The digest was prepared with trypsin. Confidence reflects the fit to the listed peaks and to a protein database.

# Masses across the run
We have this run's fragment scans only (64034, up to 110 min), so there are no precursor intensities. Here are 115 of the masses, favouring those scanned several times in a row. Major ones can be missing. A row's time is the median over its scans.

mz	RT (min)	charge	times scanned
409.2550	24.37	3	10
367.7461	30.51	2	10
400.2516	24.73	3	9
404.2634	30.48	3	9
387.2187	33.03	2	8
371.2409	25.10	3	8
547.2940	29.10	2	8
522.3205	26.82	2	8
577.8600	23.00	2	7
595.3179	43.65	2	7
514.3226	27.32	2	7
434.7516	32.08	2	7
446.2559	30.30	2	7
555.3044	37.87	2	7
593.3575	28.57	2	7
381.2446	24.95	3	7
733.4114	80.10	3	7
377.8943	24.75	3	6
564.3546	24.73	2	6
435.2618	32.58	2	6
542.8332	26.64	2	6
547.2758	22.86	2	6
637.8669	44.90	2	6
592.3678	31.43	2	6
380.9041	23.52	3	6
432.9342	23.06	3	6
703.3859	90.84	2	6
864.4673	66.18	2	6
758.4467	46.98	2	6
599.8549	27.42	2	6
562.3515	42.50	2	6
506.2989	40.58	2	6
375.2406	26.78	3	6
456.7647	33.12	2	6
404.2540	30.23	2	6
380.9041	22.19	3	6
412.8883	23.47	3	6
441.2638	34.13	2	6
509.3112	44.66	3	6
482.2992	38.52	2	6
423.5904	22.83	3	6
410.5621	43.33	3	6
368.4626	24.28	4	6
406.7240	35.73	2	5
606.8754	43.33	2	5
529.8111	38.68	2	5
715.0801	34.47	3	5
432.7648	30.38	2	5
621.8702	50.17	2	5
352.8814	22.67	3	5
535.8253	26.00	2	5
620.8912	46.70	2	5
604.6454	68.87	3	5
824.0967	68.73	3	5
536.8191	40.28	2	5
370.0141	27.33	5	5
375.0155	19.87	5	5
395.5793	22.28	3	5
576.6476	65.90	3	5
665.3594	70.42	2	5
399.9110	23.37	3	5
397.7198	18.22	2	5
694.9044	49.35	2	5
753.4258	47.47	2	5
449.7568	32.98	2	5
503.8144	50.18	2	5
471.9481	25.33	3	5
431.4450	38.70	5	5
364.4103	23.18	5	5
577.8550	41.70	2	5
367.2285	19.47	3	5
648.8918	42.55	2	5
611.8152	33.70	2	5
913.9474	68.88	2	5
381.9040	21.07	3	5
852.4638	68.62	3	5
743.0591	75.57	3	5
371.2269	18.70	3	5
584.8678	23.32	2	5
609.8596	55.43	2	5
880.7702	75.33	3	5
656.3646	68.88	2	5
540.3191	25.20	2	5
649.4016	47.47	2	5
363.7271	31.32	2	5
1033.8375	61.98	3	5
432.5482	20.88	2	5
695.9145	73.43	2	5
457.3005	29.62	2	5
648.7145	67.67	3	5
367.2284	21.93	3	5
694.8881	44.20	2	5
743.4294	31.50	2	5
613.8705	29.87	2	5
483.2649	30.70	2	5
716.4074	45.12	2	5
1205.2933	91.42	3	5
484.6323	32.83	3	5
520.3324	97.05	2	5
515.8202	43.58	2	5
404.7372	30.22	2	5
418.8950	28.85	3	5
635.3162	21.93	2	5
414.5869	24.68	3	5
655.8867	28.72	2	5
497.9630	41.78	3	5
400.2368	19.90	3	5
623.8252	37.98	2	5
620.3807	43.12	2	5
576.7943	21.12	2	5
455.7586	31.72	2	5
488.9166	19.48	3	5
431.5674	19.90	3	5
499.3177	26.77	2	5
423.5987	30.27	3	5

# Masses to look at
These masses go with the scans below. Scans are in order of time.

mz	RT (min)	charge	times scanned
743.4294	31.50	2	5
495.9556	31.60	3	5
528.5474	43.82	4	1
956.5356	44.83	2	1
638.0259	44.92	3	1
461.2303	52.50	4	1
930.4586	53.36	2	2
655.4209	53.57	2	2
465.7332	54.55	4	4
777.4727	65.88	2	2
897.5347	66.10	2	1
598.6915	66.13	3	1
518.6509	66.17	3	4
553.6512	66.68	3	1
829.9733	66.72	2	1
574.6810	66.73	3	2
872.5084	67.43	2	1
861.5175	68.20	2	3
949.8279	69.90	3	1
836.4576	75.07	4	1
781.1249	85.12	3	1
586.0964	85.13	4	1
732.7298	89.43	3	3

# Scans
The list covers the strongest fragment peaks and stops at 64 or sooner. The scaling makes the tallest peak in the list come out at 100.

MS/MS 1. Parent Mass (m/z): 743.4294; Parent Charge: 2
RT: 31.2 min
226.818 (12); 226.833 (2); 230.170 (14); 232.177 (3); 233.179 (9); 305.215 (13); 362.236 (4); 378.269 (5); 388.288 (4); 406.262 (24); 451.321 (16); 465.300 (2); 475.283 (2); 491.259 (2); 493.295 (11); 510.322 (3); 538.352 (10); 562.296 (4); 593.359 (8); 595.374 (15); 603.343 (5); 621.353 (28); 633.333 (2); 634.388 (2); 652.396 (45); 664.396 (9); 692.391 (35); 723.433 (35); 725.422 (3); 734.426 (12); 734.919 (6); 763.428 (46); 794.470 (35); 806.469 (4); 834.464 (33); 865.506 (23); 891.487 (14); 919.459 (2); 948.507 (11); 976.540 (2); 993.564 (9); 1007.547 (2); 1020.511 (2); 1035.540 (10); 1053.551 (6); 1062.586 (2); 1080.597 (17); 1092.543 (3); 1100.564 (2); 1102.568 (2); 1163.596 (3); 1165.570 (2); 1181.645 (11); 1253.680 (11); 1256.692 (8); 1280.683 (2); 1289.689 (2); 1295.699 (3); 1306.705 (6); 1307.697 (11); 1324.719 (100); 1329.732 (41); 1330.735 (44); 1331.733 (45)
Suggested sequence: (tmtpro)-TSQAAAGGSK(tmtpro)
ID confidence: 0.99
Interpreted peaks: intact tag = 305.215; a1 = 378.269; b1 = 406.262; y1 = 451.321; a2 = 465.300; b2-H2O = 475.283; b2 = 493.295; y2 = 538.352; a3 = 593.359; y3 = 595.374; b3-H2O = 603.343; b3 = 621.353; y4-H2O = 634.388; y4 = 652.396; a4 = 664.396; b4 = 692.391; y5 = 723.433; precursor-H2O(2+) = 734.426; precursor-NH3(2+) = 734.919; b5 = 763.428; y6 = 794.470; a6 = 806.469; b6 = 834.464; y7 = 865.506; b7 = 891.487; b8 = 948.507; y8-NH3 = 976.540; y8 = 993.564; a9 = 1007.547; b9 = 1035.540; y9-H2O = 1062.586; y9 = 1080.597

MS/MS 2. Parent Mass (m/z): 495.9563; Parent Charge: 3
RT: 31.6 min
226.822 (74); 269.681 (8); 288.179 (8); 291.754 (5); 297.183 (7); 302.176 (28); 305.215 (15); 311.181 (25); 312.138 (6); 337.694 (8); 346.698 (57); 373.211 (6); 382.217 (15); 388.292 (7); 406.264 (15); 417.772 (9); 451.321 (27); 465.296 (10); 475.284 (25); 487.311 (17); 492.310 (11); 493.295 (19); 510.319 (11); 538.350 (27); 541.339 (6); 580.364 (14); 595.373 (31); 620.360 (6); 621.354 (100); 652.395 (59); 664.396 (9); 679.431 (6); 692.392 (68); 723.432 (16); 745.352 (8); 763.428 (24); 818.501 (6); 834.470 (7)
The same neutral mass as scan 1, in a different charge state and at about the same time. Recurring here: that scan's b4, b5, b6, y1, y2, y3, y4 and y5.
Suggested sequence: (tmtpro)-TSQAAAGGSK(tmtpro)
ID confidence: 0.99
Interpreted peaks: y2(2+) = 269.681; intact tag = 305.215; b1 = 406.264; y1 = 451.321; a2 = 465.296; b2-H2O = 475.284; b2 = 493.295; y2 = 538.350; y3 = 595.373; b3 = 621.354; y4 = 652.395; a4 = 664.396; b4 = 692.392; y5 = 723.432; b5 = 763.428; b6 = 834.470

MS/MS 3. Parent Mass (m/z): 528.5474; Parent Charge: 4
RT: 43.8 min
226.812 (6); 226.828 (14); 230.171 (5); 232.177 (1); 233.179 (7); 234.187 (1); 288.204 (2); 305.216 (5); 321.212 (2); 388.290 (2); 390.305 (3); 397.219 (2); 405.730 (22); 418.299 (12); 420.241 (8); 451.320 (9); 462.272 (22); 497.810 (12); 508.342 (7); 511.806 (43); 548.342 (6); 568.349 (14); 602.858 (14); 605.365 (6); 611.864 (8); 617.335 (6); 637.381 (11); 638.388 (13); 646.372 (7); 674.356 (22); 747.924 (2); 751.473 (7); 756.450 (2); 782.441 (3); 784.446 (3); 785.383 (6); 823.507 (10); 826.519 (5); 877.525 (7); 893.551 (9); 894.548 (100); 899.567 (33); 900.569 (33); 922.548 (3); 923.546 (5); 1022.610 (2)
Suggested sequence: (tmtpro)-RHPDLVISSQGSNQLR
ID confidence: 0.99
Interpreted peaks: y2 = 288.204; intact tag = 305.216; b4-NH3(2+) = 397.219; b4(2+) = 405.730; b5(2+) = 462.272; b6(2+) = 511.806; b7(2+) = 568.349; b8-H2O(2+) = 602.858; b8(2+) = 611.864; y5 = 617.335; b9-H2O(2+) = 646.372; y6 = 674.356; b11(2+) = 747.924; y7-NH3 = 785.383; b5 = 923.546; b6 = 1022.610

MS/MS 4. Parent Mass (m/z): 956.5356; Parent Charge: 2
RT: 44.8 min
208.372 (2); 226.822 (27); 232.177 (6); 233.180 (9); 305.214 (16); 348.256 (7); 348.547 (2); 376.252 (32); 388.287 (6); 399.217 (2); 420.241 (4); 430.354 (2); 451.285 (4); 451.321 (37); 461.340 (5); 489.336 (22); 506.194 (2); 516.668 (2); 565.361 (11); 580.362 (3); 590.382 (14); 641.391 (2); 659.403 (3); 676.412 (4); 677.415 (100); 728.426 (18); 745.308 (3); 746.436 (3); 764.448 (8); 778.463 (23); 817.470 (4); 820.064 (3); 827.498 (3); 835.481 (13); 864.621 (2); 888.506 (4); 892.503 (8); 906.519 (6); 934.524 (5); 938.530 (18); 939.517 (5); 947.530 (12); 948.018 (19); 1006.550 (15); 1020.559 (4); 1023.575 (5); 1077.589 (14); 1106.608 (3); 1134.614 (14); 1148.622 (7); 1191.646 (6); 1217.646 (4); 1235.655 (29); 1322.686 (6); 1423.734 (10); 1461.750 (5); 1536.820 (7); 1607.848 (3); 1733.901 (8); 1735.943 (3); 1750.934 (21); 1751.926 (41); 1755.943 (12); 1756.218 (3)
Suggested sequence: (tmtpro)-AITSSAGNQTPEK(tmtpro)
ID confidence: 0.99
Interpreted peaks: intact tag = 305.214; a1 = 348.256; b1 = 376.252; y1 = 451.321; a2 = 461.340; b2 = 489.336; y2 = 580.362; b3 = 590.382; b4-H2O = 659.403; b4 = 677.415; b5-H2O = 746.436; b5 = 764.448; y4 = 778.463; b6-H2O = 817.470; b6 = 835.481; y5-H2O = 888.506; b7 = 892.503; y5 = 906.519; precursor-H2O(2+) = 947.530; precursor-NH3(2+) = 948.018; b8 = 1006.550; y6 = 1020.559; y7 = 1077.589; a9 = 1106.608; b9 = 1134.614; y8 = 1148.622; b10-H2O = 1217.646; b10 = 1235.655; y10 = 1322.686; y11 = 1423.734; b12 = 1461.750; y12 = 1536.820

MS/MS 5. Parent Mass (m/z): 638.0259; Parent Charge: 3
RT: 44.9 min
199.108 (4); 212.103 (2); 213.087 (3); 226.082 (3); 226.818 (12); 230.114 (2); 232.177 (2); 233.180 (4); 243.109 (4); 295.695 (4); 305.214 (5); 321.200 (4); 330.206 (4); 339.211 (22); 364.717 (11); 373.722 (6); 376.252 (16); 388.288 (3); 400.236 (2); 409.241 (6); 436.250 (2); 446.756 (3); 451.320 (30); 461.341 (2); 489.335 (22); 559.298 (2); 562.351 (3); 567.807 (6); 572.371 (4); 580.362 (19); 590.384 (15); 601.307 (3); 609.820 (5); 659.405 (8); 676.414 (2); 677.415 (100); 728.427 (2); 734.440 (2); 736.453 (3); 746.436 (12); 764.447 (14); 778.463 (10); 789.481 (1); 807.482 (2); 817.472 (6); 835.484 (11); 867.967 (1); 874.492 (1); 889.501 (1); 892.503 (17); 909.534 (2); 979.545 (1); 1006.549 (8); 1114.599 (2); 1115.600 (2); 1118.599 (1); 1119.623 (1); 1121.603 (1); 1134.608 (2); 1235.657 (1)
The same neutral mass as scan 4, at another charge and at about the same time. The peaks in common include that scan's b6, b7, b8, b9, b10, y1, y2 and y4.
Suggested sequence: (tmtpro)-AITSSAGNQTPEK(tmtpro)
ID confidence: 0.99
Interpreted peaks: int(TP) = 199.108; int(QT-H2O) = 212.103; int(QT) = 230.114; int(NQ) = 243.109; intact tag = 305.214; y3-H2O(2+) = 330.206; y3(2+) = 339.211; b1 = 376.252; y1 = 451.320; a2 = 461.341; b2 = 489.335; y2-H2O = 562.351; b3-H2O = 572.371; y2 = 580.362; b3 = 590.384; y9-NH3(2+) = 609.820; b4-H2O = 659.405; b4 = 677.415; a5 = 736.453; b5-H2O = 746.436; b5 = 764.447; y4 = 778.463; b6-H2O = 817.472; b6 = 835.484; b7-H2O = 874.492; y5-NH3 = 889.501; b7 = 892.503; b8 = 1006.549; b9 = 1134.608; b10 = 1235.657

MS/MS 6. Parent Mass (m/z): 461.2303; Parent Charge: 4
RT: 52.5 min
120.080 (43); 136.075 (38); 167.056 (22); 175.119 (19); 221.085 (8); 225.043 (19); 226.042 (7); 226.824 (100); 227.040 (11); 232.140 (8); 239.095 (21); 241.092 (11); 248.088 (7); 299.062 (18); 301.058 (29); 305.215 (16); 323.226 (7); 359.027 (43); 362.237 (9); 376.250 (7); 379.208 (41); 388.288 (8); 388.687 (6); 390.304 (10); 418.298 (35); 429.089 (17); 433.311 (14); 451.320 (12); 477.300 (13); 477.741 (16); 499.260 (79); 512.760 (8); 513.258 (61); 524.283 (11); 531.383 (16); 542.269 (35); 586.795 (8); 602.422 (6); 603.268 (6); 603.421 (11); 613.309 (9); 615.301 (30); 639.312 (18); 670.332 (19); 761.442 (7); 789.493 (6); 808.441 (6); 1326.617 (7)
Suggested sequence: (tmtpro)-RHGD(-h2o)DSAFGAYFGR
ID confidence: 0.30
Also possible: (tmtpro)-RHGDD(-h2o)SAFGAYFGR (prob. 0.30); (tmtpro)-RHGDDS(-h2o)AFGAYFGR (prob. 0.25)
Interpreted peaks (first sequence): F immonium = 120.080; Y immonium = 136.075; y1 = 175.119; y2 = 232.140; intact tag = 305.215; y3 = 379.208; b6(2+) = 477.741; b7(2+) = 513.258; y4 = 542.269; b8(2+) = 586.795; y5 = 613.309; b9(2+) = 615.301; y6 = 670.332

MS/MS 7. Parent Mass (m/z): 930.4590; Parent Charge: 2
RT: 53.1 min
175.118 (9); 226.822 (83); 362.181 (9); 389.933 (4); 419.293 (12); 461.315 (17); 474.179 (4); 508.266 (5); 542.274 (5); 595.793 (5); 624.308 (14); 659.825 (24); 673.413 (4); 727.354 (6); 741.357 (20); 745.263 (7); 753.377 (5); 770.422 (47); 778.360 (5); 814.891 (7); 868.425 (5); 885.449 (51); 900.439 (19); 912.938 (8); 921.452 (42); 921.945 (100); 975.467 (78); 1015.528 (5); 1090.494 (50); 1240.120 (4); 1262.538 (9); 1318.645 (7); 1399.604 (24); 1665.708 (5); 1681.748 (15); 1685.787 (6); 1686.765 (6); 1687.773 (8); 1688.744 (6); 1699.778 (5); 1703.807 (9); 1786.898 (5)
Suggested sequence: (tmtpro)-RHGDDSAFGAYFGR
ID confidence: 0.99
Interpreted peaks: y1 = 175.118; y3-NH3 = 362.181; b1 = 461.315; y4 = 542.274; b8(2+) = 595.793; b9(2+) = 624.308; b10(2+) = 659.825; b11(2+) = 741.357; b4 = 770.422; b12(2+) = 814.891; b5-NH3 = 868.425; b5 = 885.449; precursor-H2O(2+) = 921.452; precursor-NH3(2+) = 921.945; y9 = 975.467; y10 = 1090.494; y12 = 1262.538; b10 = 1318.645; y13 = 1399.604; b13 = 1685.787

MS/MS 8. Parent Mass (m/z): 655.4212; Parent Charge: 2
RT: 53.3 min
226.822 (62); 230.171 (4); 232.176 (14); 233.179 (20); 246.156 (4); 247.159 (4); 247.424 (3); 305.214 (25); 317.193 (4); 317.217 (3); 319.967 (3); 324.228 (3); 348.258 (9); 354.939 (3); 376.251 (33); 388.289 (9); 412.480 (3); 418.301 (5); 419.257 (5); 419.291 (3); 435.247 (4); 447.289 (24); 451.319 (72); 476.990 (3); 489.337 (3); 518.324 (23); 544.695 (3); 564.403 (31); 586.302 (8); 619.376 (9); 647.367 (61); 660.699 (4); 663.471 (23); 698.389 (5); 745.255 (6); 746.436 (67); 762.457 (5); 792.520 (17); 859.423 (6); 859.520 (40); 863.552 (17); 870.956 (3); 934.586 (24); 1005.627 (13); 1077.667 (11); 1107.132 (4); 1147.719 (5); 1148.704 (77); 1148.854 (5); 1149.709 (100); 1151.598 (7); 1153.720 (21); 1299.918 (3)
Suggested sequence: (tmtpro)-AAAEVIK(tmtpro)
ID confidence: 0.95
Interpreted peaks: intact tag = 305.214; a1 = 348.258; b1 = 376.251; a2 = 419.291; b2 = 447.289; y1 = 451.319; b3 = 518.324; y2 = 564.403; a4 = 619.376; b4 = 647.367; y3 = 663.471; b5 = 746.436; y4 = 792.520; b6 = 859.520; y5 = 863.552; y6 = 934.586

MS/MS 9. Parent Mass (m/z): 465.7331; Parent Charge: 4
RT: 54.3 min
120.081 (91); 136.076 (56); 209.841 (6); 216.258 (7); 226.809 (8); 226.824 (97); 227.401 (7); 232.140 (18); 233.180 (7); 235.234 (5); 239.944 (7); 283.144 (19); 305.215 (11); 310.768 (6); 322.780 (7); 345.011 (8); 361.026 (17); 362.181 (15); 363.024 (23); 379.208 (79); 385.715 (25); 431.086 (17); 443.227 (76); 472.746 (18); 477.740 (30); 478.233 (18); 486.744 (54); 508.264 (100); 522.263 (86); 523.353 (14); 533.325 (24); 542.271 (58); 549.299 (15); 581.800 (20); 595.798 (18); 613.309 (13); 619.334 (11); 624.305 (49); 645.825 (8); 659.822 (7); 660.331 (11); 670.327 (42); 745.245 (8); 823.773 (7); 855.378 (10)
Same neutral mass as scan 7, in a different charge state. The peaks in common include that scan's b8(2+), b9(2+), b10(2+) and y4.
Suggested sequence: (tmtpro)-RHGDDSAFGAYFGR
ID confidence: 0.99
Interpreted peaks: F immonium = 120.081; Y immonium = 136.076; y2 = 232.140; intact tag = 305.215; y3-NH3 = 362.181; y3 = 379.208; b4(2+) = 385.715; b5(2+) = 443.227; b6-H2O(2+) = 477.740; b6-NH3(2+) = 478.233; b6(2+) = 486.744; b7(2+) = 522.263; y4 = 542.271; b8(2+) = 595.798; y5 = 613.309; b9(2+) = 624.305; b10(2+) = 659.822; y6 = 670.327

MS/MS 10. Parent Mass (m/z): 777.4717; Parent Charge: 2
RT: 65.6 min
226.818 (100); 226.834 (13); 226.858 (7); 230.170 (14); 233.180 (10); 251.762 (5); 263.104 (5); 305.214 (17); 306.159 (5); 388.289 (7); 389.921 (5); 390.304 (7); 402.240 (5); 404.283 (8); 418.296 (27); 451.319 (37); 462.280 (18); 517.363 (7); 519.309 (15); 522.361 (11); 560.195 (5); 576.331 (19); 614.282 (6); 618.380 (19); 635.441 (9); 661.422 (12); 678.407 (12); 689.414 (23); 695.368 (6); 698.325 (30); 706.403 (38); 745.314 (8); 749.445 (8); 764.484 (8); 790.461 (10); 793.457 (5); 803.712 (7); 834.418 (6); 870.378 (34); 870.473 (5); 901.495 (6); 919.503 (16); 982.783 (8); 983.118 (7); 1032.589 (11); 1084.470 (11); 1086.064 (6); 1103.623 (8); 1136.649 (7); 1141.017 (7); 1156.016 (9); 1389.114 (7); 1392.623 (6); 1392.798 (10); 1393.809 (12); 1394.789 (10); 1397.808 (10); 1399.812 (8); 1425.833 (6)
Suggested sequence: (tmtpro)-LAEATELAK(tmtpro)
ID confidence: 0.99
Interpreted peaks: intact tag = 305.214; a1 = 390.304; b1 = 418.296; y1 = 451.319; y2 = 522.361; b3 = 618.380; y3 = 635.441; a4 = 661.422; b4 = 689.414; y4 = 764.484; b5 = 790.461; b6-H2O = 901.495; b6 = 919.503; b7 = 1032.589; b8 = 1103.623; y8 = 1136.649

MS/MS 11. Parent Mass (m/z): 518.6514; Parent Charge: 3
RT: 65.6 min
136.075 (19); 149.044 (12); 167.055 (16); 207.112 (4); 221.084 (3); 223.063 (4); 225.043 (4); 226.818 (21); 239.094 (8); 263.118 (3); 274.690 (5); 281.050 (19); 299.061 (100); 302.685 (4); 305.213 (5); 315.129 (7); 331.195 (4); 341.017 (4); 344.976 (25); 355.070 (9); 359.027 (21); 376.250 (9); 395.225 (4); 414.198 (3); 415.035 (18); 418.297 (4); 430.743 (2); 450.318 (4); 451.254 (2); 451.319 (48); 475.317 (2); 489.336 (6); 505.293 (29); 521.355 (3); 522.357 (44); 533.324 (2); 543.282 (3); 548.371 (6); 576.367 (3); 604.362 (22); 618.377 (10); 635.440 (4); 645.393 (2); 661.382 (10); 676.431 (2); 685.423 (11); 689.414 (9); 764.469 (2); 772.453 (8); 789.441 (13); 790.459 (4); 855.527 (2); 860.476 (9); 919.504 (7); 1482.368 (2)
Same neutral mass as scan 10, in a different charge state and at about the same time. Recurring here: that scan's b1, b3, b4, b5, b6, y1, y2 and y3.
Suggested sequence: (tmtpro)-LAEATELAK(tmtpro)
ID confidence: 0.99
Interpreted peaks: intact tag = 305.213; b1 = 418.297; y1 = 451.319; b2 = 489.336; y2 = 522.357; b3 = 618.377; y3 = 635.440; b4 = 689.414; b5-H2O = 772.453; b5 = 790.459; b6 = 919.504
Probable co-eluting peptide: (tmtpro)-AEVGQAQDLGIYAK(tmtpro), charge 4, m/z 518.55; its peaks: b2 = 505.293; b3 = 604.362; b4 = 661.382; y3 = 685.423; b5 = 789.441; y5 = 855.527; b6 = 860.476

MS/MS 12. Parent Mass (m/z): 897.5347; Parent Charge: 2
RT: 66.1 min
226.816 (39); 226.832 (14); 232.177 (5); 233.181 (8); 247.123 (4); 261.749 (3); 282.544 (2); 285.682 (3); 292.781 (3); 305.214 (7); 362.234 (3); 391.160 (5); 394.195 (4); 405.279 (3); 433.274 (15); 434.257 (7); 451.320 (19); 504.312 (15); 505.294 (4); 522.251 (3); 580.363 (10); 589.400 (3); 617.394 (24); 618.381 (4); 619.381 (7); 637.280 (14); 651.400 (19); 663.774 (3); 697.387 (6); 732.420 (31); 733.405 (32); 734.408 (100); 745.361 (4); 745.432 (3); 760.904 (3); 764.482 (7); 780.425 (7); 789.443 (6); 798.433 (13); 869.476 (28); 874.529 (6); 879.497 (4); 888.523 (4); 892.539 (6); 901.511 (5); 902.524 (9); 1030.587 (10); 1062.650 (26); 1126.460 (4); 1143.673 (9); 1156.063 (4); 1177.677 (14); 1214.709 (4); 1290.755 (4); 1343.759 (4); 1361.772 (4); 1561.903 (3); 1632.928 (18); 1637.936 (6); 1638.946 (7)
Suggested sequence: (tmtpro)-GAALN(deam)GIQIAEK(tmtpro)
ID confidence: 0.99
Interpreted peaks: intact tag = 305.214; b1 = 362.234; a2 = 405.279; b2 = 433.274; y1 = 451.320; b3 = 504.312; y2 = 580.363; a4 = 589.400; b4 = 617.394; y3 = 651.400; b5 = 732.420; y4 = 764.482; b6 = 789.443; y5-H2O = 874.529; precursor-H2O(2+) = 888.523; y5 = 892.539; b7 = 902.524; b8 = 1030.587; y7 = 1062.650; b9 = 1143.673; y8 = 1177.677; b10 = 1214.709; y9 = 1290.755; b11 = 1343.759

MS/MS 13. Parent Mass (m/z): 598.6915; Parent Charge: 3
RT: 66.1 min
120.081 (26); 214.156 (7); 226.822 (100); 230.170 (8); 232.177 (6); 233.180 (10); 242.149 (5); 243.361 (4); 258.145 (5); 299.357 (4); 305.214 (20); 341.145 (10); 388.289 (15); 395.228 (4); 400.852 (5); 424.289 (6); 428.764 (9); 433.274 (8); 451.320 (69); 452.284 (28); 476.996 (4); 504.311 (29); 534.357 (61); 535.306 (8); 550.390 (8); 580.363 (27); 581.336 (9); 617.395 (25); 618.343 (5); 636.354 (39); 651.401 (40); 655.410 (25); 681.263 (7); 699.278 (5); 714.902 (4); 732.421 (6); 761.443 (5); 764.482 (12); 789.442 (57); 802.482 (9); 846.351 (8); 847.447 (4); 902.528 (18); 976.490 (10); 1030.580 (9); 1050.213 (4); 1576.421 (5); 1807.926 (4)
Same neutral mass as scan 12, at another charge and at about the same time. The peaks in common include that scan's b5, b6, b7, b8, y1, y2, y3 and y4.
Suggested sequence: (tmtpro)-GAALN(deam)GIQIAEK(tmtpro)
ID confidence: 0.99
Interpreted peaks: intact tag = 305.214; b2 = 433.274; y1 = 451.320; b3 = 504.311; y2 = 580.363; b4 = 617.395; y3 = 651.401; b5 = 732.421; a6 = 761.443; y4 = 764.482; b6 = 789.442; b7 = 902.528; b8 = 1030.580

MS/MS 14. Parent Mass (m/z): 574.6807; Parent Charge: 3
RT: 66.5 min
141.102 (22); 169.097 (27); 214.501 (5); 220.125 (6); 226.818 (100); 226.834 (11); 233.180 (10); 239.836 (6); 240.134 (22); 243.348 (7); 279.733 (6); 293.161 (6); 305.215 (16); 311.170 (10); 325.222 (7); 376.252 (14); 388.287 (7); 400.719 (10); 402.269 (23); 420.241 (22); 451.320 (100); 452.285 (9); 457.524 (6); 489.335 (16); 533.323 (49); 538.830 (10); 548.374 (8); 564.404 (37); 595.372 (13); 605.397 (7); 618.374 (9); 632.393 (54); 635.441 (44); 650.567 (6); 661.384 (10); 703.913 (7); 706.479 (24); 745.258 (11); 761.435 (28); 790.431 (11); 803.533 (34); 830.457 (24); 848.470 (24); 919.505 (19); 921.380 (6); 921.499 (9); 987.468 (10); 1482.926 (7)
Suggested sequence: (tmtpro)-DLVESAPAALK(tmtpro)
ID confidence: 0.99
Interpreted peaks: int(AP-CO) = 141.102; int(AP) = 169.097; int(APA) = 240.134; intact tag = 305.215; int(APAA) = 311.170; y5(2+) = 402.269; b1 = 420.241; y1 = 451.320; b2 = 533.323; y2 = 564.404; b3 = 632.393; y3 = 635.441; y4 = 706.479; b4 = 761.435; y5 = 803.533; b5-H2O = 830.457; b5 = 848.470; b6 = 919.505

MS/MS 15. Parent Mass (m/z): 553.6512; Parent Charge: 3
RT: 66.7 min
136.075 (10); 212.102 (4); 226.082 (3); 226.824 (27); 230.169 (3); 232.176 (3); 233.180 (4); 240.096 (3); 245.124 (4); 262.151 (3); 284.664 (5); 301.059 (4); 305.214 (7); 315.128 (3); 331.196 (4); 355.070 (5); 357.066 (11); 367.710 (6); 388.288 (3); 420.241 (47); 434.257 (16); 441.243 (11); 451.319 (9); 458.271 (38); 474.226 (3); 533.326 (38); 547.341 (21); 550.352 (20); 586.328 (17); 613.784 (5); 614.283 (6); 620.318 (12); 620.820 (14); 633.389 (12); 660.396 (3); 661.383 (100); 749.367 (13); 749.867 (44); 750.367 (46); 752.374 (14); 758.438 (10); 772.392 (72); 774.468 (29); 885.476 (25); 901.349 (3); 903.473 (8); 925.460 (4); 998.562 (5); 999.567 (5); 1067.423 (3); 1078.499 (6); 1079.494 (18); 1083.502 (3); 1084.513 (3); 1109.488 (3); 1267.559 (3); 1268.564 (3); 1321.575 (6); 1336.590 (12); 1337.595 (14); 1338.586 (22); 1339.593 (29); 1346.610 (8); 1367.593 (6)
Suggested sequence: (tmtpro)-DLQILGEQPVSR
ID confidence: 0.99
Interpreted peaks: y2-NH3 = 245.124; y2 = 262.151; y5-H2O(2+) = 284.664; intact tag = 305.214; int(GEQ) = 315.128; b1 = 420.241; y4-NH3 = 441.243; y4 = 458.271; b2 = 533.326; y5 = 586.328; a3 = 633.389; b3 = 661.383; y7 = 772.392; b4 = 774.468; y8 = 885.476; y9 = 998.562; y9 M+1 = 999.567

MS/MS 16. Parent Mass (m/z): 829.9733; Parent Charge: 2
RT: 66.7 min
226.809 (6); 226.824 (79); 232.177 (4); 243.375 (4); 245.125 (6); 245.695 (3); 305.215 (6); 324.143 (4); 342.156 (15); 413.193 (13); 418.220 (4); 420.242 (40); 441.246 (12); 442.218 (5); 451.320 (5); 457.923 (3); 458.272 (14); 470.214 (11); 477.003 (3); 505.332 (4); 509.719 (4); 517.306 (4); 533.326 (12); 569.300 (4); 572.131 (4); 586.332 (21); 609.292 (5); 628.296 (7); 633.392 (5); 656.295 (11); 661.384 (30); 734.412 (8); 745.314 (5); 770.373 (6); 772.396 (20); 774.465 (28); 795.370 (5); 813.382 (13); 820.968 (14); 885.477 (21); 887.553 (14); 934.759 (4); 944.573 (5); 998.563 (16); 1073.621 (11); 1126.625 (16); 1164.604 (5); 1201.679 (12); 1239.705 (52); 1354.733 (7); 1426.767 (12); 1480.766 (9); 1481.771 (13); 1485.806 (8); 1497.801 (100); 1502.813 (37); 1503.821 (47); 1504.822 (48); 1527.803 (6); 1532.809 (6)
The same neutral mass as scan 15, in a different charge state and at about the same time. Shared peaks include scan 15's b2, b3, b4, y4, y5, y7, y8 and y9.
Suggested sequence: (tmtpro)-DLQILGEQPVSR
ID confidence: 0.99
Interpreted peaks: y2-NH3 = 245.125; intact tag = 305.215; b1 = 420.242; y4-NH3 = 441.246; y4 = 458.272; a2 = 505.332; b2 = 533.326; y5-NH3 = 569.300; y5 = 586.332; a3 = 633.392; b3 = 661.384; y7 = 772.396; b4 = 774.465; precursor-H2O(2+) = 820.968; y8 = 885.477; b5 = 887.553; b6 = 944.573; y9 = 998.563; b7 = 1073.621; y10 = 1126.625; b8 = 1201.679; y11 = 1239.705

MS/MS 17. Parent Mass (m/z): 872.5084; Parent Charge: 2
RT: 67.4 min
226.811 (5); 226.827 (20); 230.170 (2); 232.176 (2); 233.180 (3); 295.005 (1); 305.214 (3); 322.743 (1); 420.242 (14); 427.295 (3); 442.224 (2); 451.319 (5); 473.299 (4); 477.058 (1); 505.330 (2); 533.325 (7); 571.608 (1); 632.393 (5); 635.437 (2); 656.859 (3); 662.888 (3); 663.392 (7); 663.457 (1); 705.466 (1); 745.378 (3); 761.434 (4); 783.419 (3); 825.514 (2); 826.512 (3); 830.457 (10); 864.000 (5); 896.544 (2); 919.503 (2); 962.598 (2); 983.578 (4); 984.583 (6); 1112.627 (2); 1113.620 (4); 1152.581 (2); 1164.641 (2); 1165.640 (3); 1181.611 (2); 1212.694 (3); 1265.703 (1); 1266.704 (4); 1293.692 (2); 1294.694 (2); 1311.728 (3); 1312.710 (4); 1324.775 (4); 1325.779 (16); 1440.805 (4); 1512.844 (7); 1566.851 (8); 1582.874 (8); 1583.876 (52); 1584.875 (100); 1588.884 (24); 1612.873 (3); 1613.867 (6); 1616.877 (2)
Suggested sequence: unassigned

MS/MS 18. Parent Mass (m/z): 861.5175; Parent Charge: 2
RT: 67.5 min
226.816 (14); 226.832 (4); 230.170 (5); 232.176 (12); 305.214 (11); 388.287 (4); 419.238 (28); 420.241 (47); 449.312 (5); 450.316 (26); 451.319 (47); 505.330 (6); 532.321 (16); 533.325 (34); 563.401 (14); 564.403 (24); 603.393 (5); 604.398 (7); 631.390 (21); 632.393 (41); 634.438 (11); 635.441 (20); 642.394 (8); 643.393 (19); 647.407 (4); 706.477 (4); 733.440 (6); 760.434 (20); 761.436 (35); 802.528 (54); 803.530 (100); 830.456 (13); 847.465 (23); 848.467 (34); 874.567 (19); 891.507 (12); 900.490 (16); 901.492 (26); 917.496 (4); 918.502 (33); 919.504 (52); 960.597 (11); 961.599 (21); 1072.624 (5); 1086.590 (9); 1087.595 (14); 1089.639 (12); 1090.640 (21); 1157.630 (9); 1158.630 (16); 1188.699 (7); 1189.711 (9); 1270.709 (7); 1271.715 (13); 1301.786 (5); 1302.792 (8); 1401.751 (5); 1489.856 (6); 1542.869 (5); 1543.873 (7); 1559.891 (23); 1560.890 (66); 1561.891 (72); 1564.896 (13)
The same neutral mass as scan 14, in a different charge state. Shared peaks include that scan's b4, b5, b6, y1, y2, y3, y4 and y5.
Suggested sequence: (tmtpro)-DLVESAPAALK(tmtpro)
ID confidence: 0.99
Interpreted peaks: intact tag = 305.214; b1 = 420.241; y1 = 451.319; a2 = 505.330; b2 = 533.325; y2 = 564.403; a3 = 604.398; b3 = 632.393; y3 = 635.441; y10-NH3(2+) = 643.393; y4 = 706.477; a4 = 733.440; b4 = 761.436; y5 = 803.530; b5-H2O = 830.456; b5 = 848.467; y6 = 874.567; a6 = 891.507; b6-H2O = 901.492; b6 = 919.504; y7 = 961.599; y8-H2O = 1072.624; b8 = 1087.595; y8 = 1090.640; b9 = 1158.630; y9 = 1189.711; b10 = 1271.715; y10 = 1302.792

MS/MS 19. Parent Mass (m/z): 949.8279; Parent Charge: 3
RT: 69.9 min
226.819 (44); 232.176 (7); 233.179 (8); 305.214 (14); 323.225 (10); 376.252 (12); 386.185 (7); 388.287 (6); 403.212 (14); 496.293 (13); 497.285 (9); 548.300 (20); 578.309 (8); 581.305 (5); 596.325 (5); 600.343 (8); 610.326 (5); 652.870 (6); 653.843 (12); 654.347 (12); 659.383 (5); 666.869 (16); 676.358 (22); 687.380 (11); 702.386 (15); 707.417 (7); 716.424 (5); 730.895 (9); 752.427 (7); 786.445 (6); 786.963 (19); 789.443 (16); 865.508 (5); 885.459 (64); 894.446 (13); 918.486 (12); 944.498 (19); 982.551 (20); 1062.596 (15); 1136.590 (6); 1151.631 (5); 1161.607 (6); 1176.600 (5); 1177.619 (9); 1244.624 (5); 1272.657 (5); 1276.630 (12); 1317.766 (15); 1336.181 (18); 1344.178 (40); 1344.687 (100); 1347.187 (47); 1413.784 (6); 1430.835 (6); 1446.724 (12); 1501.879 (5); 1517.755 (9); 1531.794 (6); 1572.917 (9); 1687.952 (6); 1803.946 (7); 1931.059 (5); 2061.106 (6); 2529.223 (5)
Suggested sequence: (tmtpro)-GLNYISQAQFDEADRQPLPGAPR
ID confidence: 0.90
Interpreted peaks: intact tag = 305.214; y9(2+) = 496.293; y5 = 497.285; y12(2+) = 653.843; y12(2+) M+1 = 654.347; y7 = 707.417; b4 = 752.427; b5 = 865.508; b7-H2O = 1062.596; b8 = 1151.631; b20-NH3(2+) = 1244.624
Probable co-eluting peptide: (tmtpro)-AGDQIQSGVDAAIK(tmtpro)PGNTLPMR, charge 3, m/z 949.85; its peaks: y3 = 403.212; b3 = 548.300; b4 = 676.358; b5 = 789.443; y8 = 885.459; y9 = 1317.766; y10 = 1430.835; y11 = 1501.879; y12 = 1572.917; y13 = 1687.952; y16 = 1931.059

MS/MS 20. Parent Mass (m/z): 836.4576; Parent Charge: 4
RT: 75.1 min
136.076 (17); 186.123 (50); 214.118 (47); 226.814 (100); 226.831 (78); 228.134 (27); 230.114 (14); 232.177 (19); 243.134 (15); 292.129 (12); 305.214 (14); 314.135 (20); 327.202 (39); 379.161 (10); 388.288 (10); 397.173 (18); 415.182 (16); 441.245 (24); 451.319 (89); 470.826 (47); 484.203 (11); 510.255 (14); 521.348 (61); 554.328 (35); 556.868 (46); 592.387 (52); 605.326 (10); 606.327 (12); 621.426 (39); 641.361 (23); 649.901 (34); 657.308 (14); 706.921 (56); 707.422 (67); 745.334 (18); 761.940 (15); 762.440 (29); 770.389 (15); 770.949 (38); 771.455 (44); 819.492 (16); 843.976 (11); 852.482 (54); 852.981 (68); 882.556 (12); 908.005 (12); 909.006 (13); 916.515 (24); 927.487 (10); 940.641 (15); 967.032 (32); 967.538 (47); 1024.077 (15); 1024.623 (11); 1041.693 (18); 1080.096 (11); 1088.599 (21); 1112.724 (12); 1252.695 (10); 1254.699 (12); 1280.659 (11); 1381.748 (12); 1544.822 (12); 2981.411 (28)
Suggested sequence: NVLNLSPDTTIEITQYQNDAATGK(tmtpro)K(tmtpro)
ID confidence: 0.99
Interpreted peaks: Y immonium = 136.076; a2 = 186.123; b2 = 214.118; int(LN) = 228.134; int(TQ) = 230.114; int(IE) = 243.134; int(QY) = 292.129; intact tag = 305.214; int(PDT) = 314.135; b3 = 327.202; int(PDTT) = 415.182; b4 = 441.245; y1 = 451.319; y3(2+) = 470.826; y4(2+) = 521.348; b5 = 554.328; y5(2+) = 556.868; y6(2+) = 592.387; b6 = 641.361; y7(2+) = 649.901; int(PDTTIE) = 657.308; y8(2+) = 706.921; y8(2+) M+1 = 707.422; y9-H2O(2+) = 761.940; y9-NH3(2+) = 762.440; y9(2+) = 770.949; y9(2+) M+1 = 771.455; y10-NH3(2+) = 843.976; y10(2+) = 852.482; y10(2+) M+1 = 852.981; y11-NH3(2+) = 908.005; y11(2+) = 916.515; y3 = 940.641; y12(2+) = 967.032; y12(2+) M+1 = 967.538; y4 = 1041.693; y5 = 1112.724

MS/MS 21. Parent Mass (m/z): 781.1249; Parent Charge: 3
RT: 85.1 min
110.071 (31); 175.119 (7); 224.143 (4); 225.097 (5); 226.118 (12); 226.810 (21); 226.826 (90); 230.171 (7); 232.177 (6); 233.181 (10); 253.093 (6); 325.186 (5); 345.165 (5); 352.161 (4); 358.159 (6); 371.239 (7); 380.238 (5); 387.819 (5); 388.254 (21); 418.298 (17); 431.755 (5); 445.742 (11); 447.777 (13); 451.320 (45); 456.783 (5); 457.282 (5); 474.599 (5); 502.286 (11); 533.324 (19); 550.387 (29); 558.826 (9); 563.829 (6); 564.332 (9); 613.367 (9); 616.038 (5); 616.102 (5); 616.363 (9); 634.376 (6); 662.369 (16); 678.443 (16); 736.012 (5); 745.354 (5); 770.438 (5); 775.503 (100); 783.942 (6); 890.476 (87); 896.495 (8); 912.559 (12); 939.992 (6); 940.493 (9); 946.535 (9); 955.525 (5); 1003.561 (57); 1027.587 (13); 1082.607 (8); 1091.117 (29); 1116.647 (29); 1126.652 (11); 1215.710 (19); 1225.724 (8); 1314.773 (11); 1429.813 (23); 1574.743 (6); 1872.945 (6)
Suggested sequence: (tmtpro)-LDELDLIVVDHPQVK(tmtpro)
ID confidence: 0.99
Interpreted peaks: H immonium = 110.071; int(DH-CO) = 225.097; int(PQ) = 226.118; int(DH) = 253.093; int(PQV) = 325.186; int(VDH) = 352.161; int(DEL) = 358.159; y4(2+) = 388.254; b1 = 418.298; y1 = 451.320; y5(2+) = 456.783; y5(2+) M+1 = 457.282; b2 = 533.324; y2 = 550.387; y7(2+) = 563.829; y8(2+) = 613.367; a3 = 634.376; b3 = 662.369; y3 = 678.443; y4 = 775.503; b11(2+) = 783.942; b5 = 890.476; b13(2+) = 896.495; y5 = 912.559; b6 = 1003.561; y6 = 1027.587; b7 = 1116.647; y7 = 1126.652; b8 = 1215.710; y8 = 1225.724; b9 = 1314.773; b10 = 1429.813

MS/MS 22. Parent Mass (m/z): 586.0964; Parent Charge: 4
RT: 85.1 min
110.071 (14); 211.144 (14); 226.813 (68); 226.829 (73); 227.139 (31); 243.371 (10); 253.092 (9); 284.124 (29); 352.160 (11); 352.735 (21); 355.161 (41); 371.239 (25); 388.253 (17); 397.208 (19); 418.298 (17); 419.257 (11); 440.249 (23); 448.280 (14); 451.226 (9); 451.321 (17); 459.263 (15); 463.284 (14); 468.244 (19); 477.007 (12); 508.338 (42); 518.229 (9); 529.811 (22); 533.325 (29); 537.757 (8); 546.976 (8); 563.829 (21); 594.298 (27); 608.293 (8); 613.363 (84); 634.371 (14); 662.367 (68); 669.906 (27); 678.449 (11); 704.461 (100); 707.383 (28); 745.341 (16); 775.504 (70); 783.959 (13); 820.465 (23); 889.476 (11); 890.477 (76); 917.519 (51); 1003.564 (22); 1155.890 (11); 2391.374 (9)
Same neutral mass as scan 21, in a different charge state and at about the same time. Shared peaks include scan 21's b5, b6, y1, y3, y4, y4(2+), y7(2+) and y8(2+).
Suggested sequence: (tmtpro)-LDELDLIVVDHPQVK(tmtpro)
ID confidence: 0.99
Interpreted peaks: H immonium = 110.071; int(VDH) = 352.160; y4(2+) = 388.253; b1 = 418.298; y1 = 451.321; b2 = 533.325; y7(2+) = 563.829; y8(2+) = 613.363; a3 = 634.371; b3 = 662.367; y9(2+) = 669.906; y3 = 678.449; y4 = 775.504; y11(2+) = 783.959; b5 = 890.477; b6 = 1003.564

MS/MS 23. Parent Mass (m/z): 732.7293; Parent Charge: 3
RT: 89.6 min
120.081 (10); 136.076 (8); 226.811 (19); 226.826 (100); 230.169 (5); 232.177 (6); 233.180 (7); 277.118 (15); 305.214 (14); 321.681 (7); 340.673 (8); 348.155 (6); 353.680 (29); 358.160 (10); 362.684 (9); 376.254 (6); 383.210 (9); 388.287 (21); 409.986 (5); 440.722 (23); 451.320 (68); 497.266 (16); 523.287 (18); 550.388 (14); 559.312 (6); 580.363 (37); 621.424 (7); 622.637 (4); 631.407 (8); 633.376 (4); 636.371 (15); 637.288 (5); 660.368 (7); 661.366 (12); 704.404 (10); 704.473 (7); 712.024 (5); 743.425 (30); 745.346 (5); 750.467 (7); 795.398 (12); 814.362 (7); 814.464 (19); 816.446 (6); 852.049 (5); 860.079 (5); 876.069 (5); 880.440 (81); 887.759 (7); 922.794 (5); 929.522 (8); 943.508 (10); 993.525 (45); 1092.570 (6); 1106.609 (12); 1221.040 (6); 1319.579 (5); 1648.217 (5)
Suggested sequence: (tmtpro)-AM(ox)IEDLIFEAYEK(tmtpro)
ID confidence: 0.99
Interpreted peaks: F immonium = 120.081; Y immonium = 136.076; int(FE) = 277.118; intact tag = 305.214; int(FEA) = 348.155; int(IED) = 358.160; b1 = 376.254; y1 = 451.320; b2 = 523.287; y2 = 580.363; b3 = 636.371; y3 = 743.425; y4 = 814.464; b5-CH4SO = 816.446; b5 = 880.440; b6-CH4SO = 929.522; y5 = 943.508; b6 = 993.525; b7 = 1106.609

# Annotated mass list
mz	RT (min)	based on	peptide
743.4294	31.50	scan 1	(tmtpro)-TSQAAAGGSK(tmtpro)
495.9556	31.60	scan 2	(tmtpro)-TSQAAAGGSK(tmtpro)
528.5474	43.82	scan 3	(tmtpro)-RHPDLVISSQGSNQLR
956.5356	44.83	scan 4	(tmtpro)-AITSSAGNQTPEK(tmtpro)
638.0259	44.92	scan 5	(tmtpro)-AITSSAGNQTPEK(tmtpro)
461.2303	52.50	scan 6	(tmtpro)-RHGD(-h2o)DSAFGAYFGR (site uncertain)
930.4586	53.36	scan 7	(tmtpro)-RHGDDSAFGAYFGR
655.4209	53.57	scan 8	(tmtpro)-AAAEVIK(tmtpro)
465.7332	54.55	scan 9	(tmtpro)-RHGDDSAFGAYFGR
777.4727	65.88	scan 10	(tmtpro)-LAEATELAK(tmtpro)
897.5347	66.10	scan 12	(tmtpro)-GAALN(deam)GIQIAEK(tmtpro)
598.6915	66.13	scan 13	(tmtpro)-GAALN(deam)GIQIAEK(tmtpro)
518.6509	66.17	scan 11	(tmtpro)-LAEATELAK(tmtpro)
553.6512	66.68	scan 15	(tmtpro)-DLQILGEQPVSR
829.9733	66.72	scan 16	(tmtpro)-DLQILGEQPVSR
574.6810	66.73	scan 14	(tmtpro)-DLVESAPAALK(tmtpro)
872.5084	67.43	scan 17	unknown
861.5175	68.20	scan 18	(tmtpro)-DLVESAPAALK(tmtpro)
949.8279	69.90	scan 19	(tmtpro)-GLNYISQAQFDEADRQPLPGAPR
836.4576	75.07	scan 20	NVLNLSPDTTIEITQYQNDAATGK(tmtpro)K(tmtpro)
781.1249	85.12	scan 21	(tmtpro)-LDELDLIVVDHPQVK(tmtpro)
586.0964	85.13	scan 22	(tmtpro)-LDELDLIVVDHPQVK(tmtpro)
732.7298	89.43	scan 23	(tmtpro)-AM(ox)IEDLIFEAYEK(tmtpro)